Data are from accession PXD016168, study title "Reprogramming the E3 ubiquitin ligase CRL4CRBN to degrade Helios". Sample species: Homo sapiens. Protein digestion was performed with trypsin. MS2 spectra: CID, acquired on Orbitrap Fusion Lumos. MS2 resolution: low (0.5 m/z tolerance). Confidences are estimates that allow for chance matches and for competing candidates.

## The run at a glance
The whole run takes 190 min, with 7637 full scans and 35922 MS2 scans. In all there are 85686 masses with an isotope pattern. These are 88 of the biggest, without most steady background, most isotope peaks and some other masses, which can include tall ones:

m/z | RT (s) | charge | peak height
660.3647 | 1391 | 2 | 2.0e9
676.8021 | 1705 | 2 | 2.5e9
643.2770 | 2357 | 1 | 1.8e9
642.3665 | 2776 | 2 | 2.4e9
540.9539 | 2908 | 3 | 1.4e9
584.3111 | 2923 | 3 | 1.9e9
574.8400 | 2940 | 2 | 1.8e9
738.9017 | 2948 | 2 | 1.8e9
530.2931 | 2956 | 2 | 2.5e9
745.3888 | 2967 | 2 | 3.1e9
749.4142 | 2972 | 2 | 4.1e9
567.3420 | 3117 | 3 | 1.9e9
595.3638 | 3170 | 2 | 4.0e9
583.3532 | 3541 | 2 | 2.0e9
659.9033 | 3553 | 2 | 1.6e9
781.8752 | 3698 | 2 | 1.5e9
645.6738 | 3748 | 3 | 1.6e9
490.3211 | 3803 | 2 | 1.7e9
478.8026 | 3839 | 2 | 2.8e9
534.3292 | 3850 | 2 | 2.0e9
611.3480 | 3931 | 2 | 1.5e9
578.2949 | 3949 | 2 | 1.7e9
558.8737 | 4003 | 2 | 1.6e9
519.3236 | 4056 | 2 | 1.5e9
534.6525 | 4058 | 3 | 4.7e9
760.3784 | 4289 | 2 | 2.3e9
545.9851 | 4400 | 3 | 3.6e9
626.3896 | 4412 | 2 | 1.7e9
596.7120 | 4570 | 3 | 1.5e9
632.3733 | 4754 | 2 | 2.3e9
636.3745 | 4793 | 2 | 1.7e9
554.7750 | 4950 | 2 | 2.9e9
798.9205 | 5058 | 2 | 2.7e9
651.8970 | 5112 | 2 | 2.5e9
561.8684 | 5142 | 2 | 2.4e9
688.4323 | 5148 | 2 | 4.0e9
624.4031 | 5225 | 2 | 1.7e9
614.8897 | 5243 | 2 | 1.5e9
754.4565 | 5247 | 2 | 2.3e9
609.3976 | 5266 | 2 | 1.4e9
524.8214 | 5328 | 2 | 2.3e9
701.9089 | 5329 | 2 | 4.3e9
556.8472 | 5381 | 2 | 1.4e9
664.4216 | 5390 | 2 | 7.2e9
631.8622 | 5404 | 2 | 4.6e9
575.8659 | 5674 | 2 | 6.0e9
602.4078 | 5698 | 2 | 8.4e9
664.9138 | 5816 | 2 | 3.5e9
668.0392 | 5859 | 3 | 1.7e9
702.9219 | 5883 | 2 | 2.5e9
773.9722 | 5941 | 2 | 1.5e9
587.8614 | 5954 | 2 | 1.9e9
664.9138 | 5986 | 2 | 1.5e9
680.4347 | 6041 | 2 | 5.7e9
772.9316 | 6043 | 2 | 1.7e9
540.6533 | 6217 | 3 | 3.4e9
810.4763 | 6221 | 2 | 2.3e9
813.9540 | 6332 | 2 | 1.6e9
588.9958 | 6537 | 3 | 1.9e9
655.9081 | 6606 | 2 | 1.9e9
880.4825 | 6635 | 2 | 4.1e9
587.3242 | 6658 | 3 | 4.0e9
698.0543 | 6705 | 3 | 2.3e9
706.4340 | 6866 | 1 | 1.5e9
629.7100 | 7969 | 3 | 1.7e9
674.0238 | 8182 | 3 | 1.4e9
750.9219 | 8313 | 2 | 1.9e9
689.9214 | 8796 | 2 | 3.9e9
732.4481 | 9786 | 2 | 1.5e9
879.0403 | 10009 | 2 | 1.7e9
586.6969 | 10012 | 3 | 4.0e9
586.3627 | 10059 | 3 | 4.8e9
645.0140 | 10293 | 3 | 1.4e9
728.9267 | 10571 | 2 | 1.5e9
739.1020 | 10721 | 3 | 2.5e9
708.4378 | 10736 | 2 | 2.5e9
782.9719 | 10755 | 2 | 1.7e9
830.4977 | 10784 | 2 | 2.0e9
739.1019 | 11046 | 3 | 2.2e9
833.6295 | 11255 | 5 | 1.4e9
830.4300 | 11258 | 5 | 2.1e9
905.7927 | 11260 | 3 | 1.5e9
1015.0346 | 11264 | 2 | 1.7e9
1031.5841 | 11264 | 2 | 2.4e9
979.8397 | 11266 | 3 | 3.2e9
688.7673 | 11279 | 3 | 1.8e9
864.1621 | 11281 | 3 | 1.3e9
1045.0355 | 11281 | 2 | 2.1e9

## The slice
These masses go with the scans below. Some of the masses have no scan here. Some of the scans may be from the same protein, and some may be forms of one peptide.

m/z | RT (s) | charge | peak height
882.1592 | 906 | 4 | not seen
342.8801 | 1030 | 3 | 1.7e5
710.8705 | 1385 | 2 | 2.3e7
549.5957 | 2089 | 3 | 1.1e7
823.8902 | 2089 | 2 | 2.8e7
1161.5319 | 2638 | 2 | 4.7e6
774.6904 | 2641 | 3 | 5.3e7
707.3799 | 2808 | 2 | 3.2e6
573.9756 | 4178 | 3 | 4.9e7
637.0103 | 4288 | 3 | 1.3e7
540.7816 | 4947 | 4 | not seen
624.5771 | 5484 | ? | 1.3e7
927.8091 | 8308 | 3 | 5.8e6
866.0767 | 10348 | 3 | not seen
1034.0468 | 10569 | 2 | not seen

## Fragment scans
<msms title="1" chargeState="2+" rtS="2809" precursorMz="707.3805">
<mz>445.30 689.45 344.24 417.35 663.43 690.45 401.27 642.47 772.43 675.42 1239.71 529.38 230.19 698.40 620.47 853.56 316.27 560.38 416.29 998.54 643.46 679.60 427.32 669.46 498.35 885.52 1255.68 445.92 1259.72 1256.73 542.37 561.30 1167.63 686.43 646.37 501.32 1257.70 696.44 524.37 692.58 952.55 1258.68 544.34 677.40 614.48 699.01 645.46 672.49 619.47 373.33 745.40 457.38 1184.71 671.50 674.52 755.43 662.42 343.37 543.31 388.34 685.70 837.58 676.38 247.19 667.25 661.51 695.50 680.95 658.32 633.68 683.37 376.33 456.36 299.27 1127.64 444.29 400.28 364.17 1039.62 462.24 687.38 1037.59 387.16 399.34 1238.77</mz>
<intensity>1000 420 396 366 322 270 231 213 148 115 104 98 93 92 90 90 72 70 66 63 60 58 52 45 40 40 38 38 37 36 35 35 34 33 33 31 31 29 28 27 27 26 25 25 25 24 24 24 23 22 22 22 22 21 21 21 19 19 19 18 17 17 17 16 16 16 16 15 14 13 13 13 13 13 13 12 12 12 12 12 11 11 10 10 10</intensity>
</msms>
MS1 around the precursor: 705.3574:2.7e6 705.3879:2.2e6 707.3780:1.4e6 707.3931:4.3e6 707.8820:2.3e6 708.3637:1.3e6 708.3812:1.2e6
Shortlist: {"(tmt)-GELLPNPSSDR": 0.99}
Source protein: Protein TASOR 2 (TASOR2, Q5VWN6)
Fragment annotation: 416.29 -> b2 | 501.32 -> a3 | 529.38 -> b3 | 544.34 -> y5-NH3 | 614.48 -> a4 | 642.47 -> b4 | 643.46 -> b4 M+1 | 675.42 -> y6 | 676.38 -> y6 M+1 | 698.40 -> precursor-H2O++ | 755.43 -> y7-NH3 | 772.43 -> y7 | 853.56 -> b6 | 885.52 -> y8 | 998.54 -> y9 | 1037.59 -> b8 | 1239.71 -> b10

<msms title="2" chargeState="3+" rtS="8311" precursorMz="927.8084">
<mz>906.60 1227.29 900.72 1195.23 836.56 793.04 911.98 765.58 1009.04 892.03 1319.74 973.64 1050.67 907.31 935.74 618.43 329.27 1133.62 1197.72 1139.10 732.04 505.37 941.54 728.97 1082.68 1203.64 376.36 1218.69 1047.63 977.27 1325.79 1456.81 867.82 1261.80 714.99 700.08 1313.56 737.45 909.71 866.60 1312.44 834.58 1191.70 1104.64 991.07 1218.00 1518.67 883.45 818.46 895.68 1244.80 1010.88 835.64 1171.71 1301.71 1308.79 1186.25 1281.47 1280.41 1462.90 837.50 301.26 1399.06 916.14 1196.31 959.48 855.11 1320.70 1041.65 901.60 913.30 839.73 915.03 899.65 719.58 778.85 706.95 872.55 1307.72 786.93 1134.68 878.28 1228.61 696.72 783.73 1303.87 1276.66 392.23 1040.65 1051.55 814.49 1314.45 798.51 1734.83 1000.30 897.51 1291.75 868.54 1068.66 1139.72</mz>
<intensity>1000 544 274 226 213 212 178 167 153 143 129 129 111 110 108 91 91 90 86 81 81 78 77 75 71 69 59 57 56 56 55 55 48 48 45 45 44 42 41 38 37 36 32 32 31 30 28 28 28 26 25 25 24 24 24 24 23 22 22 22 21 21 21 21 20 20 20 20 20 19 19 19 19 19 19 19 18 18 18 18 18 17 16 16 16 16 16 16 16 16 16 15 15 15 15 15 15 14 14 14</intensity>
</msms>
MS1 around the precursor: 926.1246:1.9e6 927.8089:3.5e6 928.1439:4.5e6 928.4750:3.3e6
Shortlist: {"(tmt)-VPC(cam)NTVFGSQHQM(ox)DVAFLEK(tmt)": 0.99}
Source protein: Pyridoxal-dependent decarboxylase domain-containing protein 1 (PDXDC1, Q6P996)
Fragment annotation: 301.26 -> a1 | 329.27 -> b1 | 376.36 -> y1 | 505.37 -> y2 | 618.43 -> y3 | 728.97 -> b11++ | 732.04 -> y10++ | 765.58 -> y4 | 793.04 -> b12++ | 836.56 -> y5 | 837.50 -> y5 M+1 | 866.60 -> b13++ | 883.45 -> b6-NH3 | 900.72 -> b6 | 901.60 -> b6 M+1 | 935.74 -> y6 | 941.54 -> y14++ | 973.64 -> b15++ | 991.07 -> y15++ | 1009.04 -> b16++ | 1047.63 -> b7 | 1050.67 -> y7 | 1051.55 -> y7 M+1 | 1082.68 -> b17++ | 1104.64 -> b8 | 1139.10 -> b18++ | 1191.70 -> b9 | 1197.72 -> y8 | 1203.64 -> b19++ | 1227.29 -> y19++ | 1301.71 -> b10-H2O | 1308.79 -> y9-NH3 | 1319.74 -> b10 | 1320.70 -> b10 M+1 | 1325.79 -> y9 | 1456.81 -> b11 | 1462.90 -> y10

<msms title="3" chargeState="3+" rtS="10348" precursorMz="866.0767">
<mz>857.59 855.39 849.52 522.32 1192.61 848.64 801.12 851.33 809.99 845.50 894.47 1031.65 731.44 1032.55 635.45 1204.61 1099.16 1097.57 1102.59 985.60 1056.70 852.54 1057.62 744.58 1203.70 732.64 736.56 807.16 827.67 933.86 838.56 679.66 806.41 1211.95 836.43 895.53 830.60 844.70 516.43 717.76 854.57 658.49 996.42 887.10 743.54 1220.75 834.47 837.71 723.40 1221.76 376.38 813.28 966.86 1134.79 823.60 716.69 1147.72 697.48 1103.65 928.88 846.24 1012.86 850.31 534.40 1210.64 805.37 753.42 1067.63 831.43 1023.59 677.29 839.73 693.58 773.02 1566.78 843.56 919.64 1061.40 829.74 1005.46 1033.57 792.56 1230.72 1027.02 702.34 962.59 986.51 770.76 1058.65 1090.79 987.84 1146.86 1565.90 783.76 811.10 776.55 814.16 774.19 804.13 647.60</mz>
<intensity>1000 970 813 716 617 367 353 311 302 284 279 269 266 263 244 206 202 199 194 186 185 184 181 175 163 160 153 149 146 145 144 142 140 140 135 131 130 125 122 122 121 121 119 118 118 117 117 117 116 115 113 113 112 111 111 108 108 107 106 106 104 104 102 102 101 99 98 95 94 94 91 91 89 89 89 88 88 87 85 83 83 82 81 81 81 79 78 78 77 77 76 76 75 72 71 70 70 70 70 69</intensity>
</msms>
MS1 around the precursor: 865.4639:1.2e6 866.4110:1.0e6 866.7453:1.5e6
Shortlist: {"(tmt)-TMFNFDAFYQAHYGEQLER": 0.99}
Source protein: DnaJ homolog subfamily C member 30, mitochondrial (DNAJC30, Q96LL9)
Fragment annotation: 516.43 -> y8++ | 697.48 -> y11++ | 723.40 -> b4 | 731.44 -> y6 | 783.76 -> b11++ | 806.41 -> y13++ | 894.47 -> y7 | 895.53 -> y7 M+1 | 933.86 -> b13++ | 985.60 -> b6 | 986.51 -> b6 M+1 | 1031.65 -> y8 | 1056.70 -> b7 | 1090.79 -> b16++ | 1102.59 -> y9 | 1103.65 -> y9 M+1 | 1203.70 -> b8 | 1211.95 -> b18++ | 1230.72 -> y10 | 1565.90 -> b11 | 1566.78 -> b11 M+1

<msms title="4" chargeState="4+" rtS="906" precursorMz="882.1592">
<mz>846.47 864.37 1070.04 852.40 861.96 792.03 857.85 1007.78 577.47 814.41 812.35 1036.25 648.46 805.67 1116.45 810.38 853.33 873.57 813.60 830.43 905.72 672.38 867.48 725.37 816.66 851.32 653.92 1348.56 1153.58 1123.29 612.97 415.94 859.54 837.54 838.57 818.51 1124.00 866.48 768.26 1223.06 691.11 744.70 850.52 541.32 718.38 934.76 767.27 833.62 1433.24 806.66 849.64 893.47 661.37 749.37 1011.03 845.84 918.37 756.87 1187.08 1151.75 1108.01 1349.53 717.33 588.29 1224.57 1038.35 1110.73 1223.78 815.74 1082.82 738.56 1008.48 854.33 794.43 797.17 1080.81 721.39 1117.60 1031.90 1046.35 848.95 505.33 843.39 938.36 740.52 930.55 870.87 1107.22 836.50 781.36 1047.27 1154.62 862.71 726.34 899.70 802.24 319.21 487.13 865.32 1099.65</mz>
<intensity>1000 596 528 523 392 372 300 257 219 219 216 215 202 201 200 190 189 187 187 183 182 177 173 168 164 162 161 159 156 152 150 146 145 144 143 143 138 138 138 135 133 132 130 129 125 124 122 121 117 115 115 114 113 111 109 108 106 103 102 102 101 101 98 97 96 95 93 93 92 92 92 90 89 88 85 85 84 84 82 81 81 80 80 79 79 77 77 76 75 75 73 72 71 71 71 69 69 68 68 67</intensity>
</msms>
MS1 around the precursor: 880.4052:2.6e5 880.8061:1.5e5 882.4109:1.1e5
Shortlist: {"(tmt)-QTEHSPEDAAC(cam)GPGHIC(cam)SEQNTNDREK(tmt)": 0.99}
Source protein: E3 ubiquitin-protein ligase Praja-2 (PJA2, O43164)
Fragment annotation: 505.33 -> y2 | 577.47 -> b8++ | 588.29 -> b3 | 612.97 -> b9++ | 648.46 -> b10++ | 661.37 -> y3 | 725.37 -> b4 | 726.34 -> b4 M+1 | 756.87 -> b12++ | 792.03 -> y19+++ | 794.43 -> b5-H2O | 805.67 -> b13++ or y11++ | 812.35 -> b5 | 861.96 -> y12++ | 930.55 -> y13++ | 1007.78 -> y15++ or b25+++ | 1036.25 -> y16++ | 1107.22 -> y17-H2O++ | 1151.75 -> y18++ | 1153.58 -> b8 | 1154.62 -> b8 M+1 | 1187.08 -> y19++ | 1224.57 -> b9 | 1433.24 -> b24++

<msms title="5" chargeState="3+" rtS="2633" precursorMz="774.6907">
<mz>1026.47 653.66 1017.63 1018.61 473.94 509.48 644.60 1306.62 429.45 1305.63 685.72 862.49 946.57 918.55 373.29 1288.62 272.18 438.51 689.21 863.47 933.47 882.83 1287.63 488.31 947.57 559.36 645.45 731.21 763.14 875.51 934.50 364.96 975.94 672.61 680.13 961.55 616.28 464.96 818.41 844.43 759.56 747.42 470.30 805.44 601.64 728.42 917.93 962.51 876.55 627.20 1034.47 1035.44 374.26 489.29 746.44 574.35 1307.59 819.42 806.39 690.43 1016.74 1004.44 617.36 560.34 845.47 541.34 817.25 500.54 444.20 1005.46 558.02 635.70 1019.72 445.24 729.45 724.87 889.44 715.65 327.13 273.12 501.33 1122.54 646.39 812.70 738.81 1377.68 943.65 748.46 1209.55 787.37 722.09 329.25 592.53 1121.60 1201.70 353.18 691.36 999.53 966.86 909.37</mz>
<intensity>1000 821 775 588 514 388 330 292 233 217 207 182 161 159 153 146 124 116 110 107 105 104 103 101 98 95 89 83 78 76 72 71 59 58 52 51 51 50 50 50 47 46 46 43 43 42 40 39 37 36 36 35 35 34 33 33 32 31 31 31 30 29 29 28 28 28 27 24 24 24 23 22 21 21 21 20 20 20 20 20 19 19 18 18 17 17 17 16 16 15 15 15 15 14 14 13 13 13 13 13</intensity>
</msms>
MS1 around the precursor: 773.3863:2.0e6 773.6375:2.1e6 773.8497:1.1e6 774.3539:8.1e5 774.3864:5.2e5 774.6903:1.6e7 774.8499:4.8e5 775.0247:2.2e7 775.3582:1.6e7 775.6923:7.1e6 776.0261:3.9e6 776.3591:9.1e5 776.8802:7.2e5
Shortlist: {"(tmt)-SQEATEAAPSC(cam)VGDMADTPR": 0.99}
Source protein: Septin-9 (SEPTIN9, Q9UHD8)
Fragment annotation: 272.18 -> y2 | 373.29 -> y3 | 374.26 -> y3 M+1 | 438.51 -> b6++ | 470.30 -> y4-H2O | 473.94 -> b7++ | 488.31 -> y4 | 489.29 -> y4 M+1 | 509.48 -> b8++ | 541.34 -> y5-H2O | 559.36 -> y5 | 560.34 -> y5 M+1 | 574.35 -> b3 | 653.66 -> y12++ | 689.21 -> y13++ | 728.42 -> b5-H2O | 731.21 -> b12++ | 746.44 -> b5 | 759.56 -> b13++ | 805.44 -> y7 | 844.43 -> y8-H2O | 862.49 -> y8 | 863.47 -> y8 M+1 | 875.51 -> b6 | 876.55 -> b6 M+1 | 882.83 -> b15++ | 946.57 -> b7 | 947.57 -> b7 M+1 | 961.55 -> y9 | 962.51 -> y9 M+1 | 1017.63 -> b8 | 1018.61 -> b8 M+1 | 1121.60 -> y10 | 1201.70 -> b10 | 1287.63 -> y12-H2O | 1288.62 -> y12-NH3 | 1305.63 -> y12

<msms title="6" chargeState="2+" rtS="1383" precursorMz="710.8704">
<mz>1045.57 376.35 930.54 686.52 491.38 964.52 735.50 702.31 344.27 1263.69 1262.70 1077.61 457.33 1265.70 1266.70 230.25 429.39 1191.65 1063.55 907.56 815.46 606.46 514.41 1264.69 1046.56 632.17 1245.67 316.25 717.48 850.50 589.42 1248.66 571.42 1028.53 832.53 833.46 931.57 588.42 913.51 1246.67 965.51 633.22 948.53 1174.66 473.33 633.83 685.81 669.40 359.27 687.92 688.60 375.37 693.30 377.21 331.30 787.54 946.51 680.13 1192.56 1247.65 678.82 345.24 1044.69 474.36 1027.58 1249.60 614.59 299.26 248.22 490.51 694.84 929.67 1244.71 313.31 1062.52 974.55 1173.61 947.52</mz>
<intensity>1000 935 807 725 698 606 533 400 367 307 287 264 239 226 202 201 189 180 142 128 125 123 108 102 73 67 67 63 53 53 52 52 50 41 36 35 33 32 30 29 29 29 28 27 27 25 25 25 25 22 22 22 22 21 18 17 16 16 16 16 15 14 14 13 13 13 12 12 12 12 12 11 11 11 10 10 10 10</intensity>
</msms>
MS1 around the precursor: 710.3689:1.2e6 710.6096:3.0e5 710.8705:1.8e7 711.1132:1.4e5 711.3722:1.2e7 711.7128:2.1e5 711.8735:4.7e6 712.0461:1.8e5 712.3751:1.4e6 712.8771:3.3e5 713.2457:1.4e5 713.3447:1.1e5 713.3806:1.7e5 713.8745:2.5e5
Shortlist: {"(tmt)-NIGGDEDDK(tmt)": 0.99}
Source protein: T-cell surface glycoprotein CD3 epsilon chain (CD3E, P07766)
Fragment annotation: 316.25 -> a1 | 344.27 -> b1 | 376.35 -> y1 | 377.21 -> y1 M+1 | 429.39 -> a2 | 457.33 -> b2 | 473.33 -> y2-H2O | 491.38 -> y2 | 514.41 -> b3 | 571.42 -> b4 | 588.42 -> y3-H2O | 589.42 -> y3-NH3 | 606.46 -> y3 | 669.40 -> b5-NH3 | 686.52 -> b5 | 702.31 -> precursor-H2O++ | 717.48 -> y4-H2O | 735.50 -> y4 | 815.46 -> b6 | 832.53 -> y5-H2O | 850.50 -> y5 | 907.56 -> y6 | 913.51 -> b7-NH3 | 930.54 -> b7 | 931.57 -> b7 M+1 | 964.52 -> y7 | 965.51 -> y7 M+1 | 1027.58 -> b8-H2O | 1028.53 -> b8-NH3 | 1045.57 -> b8 | 1046.56 -> b8 M+1 | 1077.61 -> y8

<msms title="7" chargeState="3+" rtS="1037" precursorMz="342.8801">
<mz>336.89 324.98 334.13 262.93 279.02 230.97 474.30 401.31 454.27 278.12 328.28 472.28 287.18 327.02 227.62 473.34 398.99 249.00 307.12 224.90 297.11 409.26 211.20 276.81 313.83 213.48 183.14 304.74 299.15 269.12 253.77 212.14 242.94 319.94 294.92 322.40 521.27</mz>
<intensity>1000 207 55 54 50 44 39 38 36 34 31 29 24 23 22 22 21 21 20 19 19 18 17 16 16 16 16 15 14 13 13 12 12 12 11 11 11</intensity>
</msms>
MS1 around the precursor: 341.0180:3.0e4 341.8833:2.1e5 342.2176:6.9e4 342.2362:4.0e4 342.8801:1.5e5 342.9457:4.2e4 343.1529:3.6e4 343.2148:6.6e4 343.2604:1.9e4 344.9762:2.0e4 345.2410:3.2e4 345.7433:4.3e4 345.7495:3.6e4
Shortlist: {"(tmt)-SHTALLR": 0.70}
Source protein: Lysosome-associated membrane glycoprotein 2 (LAMP2, P13473), if the peptide is right
Fragment annotation: 287.18 -> y5++ | 336.89 -> precursor-H2O+++ | 401.31 -> y3 | 454.27 -> b2 | 472.28 -> y4

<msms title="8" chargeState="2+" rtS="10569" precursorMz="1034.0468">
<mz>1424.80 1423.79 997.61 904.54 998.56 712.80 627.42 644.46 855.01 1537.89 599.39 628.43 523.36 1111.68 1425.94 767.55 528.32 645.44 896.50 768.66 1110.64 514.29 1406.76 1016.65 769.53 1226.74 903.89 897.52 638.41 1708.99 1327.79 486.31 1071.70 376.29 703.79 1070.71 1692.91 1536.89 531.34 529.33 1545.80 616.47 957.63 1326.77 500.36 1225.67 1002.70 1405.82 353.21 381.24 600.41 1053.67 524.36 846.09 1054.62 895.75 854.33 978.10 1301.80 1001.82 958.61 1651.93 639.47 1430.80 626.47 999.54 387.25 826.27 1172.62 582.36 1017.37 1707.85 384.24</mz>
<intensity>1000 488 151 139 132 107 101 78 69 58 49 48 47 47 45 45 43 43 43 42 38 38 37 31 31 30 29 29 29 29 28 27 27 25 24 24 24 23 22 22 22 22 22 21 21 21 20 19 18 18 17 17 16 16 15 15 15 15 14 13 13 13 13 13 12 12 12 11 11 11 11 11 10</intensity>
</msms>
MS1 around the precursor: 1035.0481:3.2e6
Shortlist: {"LFVGNLPTDITEEDFK(tmt)": 0.99}
Source protein: Paraspeckle component 1 (PSPC1, Q8WXF1)
Fragment annotation: 376.29 -> y1 | 514.29 -> b5-NH3 | 523.36 -> y2 | 524.36 -> y2 M+1 | 531.34 -> b5 | 616.47 -> a6 | 626.47 -> b6-H2O | 627.42 -> b6-NH3 | 628.43 -> b6-NH3 M+1 | 638.41 -> y3 | 639.47 -> y3 M+1 | 644.46 -> b6 | 645.44 -> b6 M+1 | 712.80 -> y10++ | 767.55 -> y4 | 896.50 -> y5 | 897.52 -> y5 M+1 | 957.63 -> b9 | 958.61 -> b9 M+1 | 997.61 -> y6 | 1070.71 -> b10 | 1110.64 -> y7 | 1225.67 -> y8 | 1326.77 -> y9 | 1405.82 -> y10-H2O | 1406.76 -> y10-NH3 | 1423.79 -> y10 | 1536.89 -> y11

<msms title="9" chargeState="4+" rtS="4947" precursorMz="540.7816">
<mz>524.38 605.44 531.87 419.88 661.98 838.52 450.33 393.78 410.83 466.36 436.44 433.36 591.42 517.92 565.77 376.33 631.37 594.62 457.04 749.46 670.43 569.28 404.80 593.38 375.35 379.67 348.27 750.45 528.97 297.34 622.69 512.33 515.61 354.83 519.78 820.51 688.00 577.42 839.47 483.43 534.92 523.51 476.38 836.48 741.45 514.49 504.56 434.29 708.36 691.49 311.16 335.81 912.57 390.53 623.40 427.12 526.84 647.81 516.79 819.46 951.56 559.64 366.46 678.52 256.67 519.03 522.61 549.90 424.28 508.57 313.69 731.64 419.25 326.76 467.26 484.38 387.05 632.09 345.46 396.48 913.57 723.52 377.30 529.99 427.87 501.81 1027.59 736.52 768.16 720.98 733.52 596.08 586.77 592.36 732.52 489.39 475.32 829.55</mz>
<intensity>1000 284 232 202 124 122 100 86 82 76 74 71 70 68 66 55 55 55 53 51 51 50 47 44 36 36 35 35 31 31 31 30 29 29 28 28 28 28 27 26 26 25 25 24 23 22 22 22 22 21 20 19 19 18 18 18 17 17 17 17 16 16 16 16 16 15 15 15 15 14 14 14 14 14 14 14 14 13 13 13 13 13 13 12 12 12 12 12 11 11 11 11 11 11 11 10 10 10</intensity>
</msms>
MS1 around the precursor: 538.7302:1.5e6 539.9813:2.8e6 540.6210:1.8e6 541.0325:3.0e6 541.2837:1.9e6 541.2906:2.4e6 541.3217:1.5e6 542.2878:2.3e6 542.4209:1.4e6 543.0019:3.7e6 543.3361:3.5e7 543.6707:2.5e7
Shortlist: {"(tmt)-VHC(cam)C(cam)LYFIPATGHSLR": 0.99}
Source protein: Septin-9 (SEPTIN9, Q9UHD8)
Fragment annotation: 375.35 -> y3 | 393.78 -> b4++ | 410.83 -> y8-H2O++ | 419.88 -> y8++ | 450.33 -> b5++ | 466.36 -> b2 | 467.26 -> b2 M+1 | 476.38 -> y9++ | 512.33 -> y4 | 531.87 -> b6++ | 569.28 -> y5 | 605.44 -> b7++ | 631.37 -> y11++ | 661.98 -> b8++ | 670.43 -> y6 | 688.00 -> y12++ | 741.45 -> y7 | 820.51 -> y8-H2O | 838.52 -> y8 | 839.47 -> y8 M+1

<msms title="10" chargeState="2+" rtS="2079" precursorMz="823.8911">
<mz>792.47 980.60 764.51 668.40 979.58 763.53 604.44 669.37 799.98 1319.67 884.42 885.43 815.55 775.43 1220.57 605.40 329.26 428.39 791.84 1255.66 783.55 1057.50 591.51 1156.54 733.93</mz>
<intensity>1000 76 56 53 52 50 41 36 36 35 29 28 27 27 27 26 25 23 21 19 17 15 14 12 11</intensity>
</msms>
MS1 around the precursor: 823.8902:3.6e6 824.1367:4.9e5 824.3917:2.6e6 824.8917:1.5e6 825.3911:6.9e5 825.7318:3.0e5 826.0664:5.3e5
Shortlist: {"(tmt)-VVYGDTDSVM(ox)C(cam)R": 0.90}
Source protein: DNA polymerase delta catalytic subunit (POLD1, P28340)
Fragment annotation: 329.26 -> b1 | 428.39 -> b2 | 591.51 -> b3 | 668.40 -> y5 | 763.53 -> b5 | 884.42 -> y7 | 979.58 -> b7

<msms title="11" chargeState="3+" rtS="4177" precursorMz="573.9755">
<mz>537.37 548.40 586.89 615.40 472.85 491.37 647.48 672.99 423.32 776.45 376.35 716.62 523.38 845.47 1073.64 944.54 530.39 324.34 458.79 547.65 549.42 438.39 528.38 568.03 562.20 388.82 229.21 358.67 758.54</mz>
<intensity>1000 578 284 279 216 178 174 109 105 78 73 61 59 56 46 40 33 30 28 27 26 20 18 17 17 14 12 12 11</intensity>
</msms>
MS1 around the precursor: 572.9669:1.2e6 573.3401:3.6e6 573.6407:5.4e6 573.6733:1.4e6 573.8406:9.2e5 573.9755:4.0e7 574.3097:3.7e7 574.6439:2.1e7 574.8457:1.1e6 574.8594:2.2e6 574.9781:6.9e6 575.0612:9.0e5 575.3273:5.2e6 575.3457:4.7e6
Shortlist: {"(tmt)-HYWEVEVGDK(tmt)": 0.99}
Source protein: Zinc finger protein RFP (TRIM27, P14373) (or a close relative)
Fragment annotation: 324.34 -> y4++ | 376.35 -> y1 | 423.32 -> b4++ | 472.85 -> b5++ | 491.37 -> y2 | 537.37 -> b6++ | 548.40 -> y3 | 549.42 -> y3 M+1 | 586.89 -> b7++ or y8-H2O++ | 615.40 -> b8++ | 647.48 -> y4 | 672.99 -> b9++ | 716.62 -> b3 | 776.45 -> y5 | 845.47 -> b4 | 944.54 -> b5 | 1073.64 -> b6

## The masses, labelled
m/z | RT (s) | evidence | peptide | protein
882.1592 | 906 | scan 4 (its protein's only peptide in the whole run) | (tmt)-QTEHSPEDAAC(cam)GPGHIC(cam)SEQNTNDREK(tmt) | PJA2 (rests on one peptide)
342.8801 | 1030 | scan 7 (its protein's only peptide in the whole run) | (tmt)-SHTALLR (uncertain) | LAMP2, if the peptide is right (rests on one peptide)
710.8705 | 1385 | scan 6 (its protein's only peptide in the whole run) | (tmt)-NIGGDEDDK(tmt) | CD3E (rests on one peptide)
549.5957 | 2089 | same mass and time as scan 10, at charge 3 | (tmt)-VVYGDTDSVM(ox)C(cam)R | POLD1
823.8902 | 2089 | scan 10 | (tmt)-VVYGDTDSVM(ox)C(cam)R | POLD1
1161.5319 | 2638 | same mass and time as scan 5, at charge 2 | (tmt)-SQEATEAAPSC(cam)VGDMADTPR | SEPTIN9
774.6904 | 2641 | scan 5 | (tmt)-SQEATEAAPSC(cam)VGDMADTPR | SEPTIN9
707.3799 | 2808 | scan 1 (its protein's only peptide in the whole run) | (tmt)-GELLPNPSSDR | TASOR2 (rests on one peptide)
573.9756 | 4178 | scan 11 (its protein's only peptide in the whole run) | (tmt)-HYWEVEVGDK(tmt) | TRIM27 (or a close relative) (rests on one peptide)
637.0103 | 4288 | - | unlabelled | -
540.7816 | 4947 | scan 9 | (tmt)-VHC(cam)C(cam)LYFIPATGHSLR | SEPTIN9
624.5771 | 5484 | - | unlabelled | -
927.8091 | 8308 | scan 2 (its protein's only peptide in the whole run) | (tmt)-VPC(cam)NTVFGSQHQM(ox)DVAFLEK(tmt) | PDXDC1 (rests on one peptide)
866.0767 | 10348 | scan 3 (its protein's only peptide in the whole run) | (tmt)-TMFNFDAFYQAHYGEQLER | DNAJC30 (rests on one peptide)
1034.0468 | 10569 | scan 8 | LFVGNLPTDITEEDFK(tmt) | PSPC1

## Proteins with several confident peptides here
- Scans 5 and 9: 2 peptides of Septin-9 (SEPTIN9, Q9UHD8). These scans cover residues 238-257 and 408-423 of its 586 residues.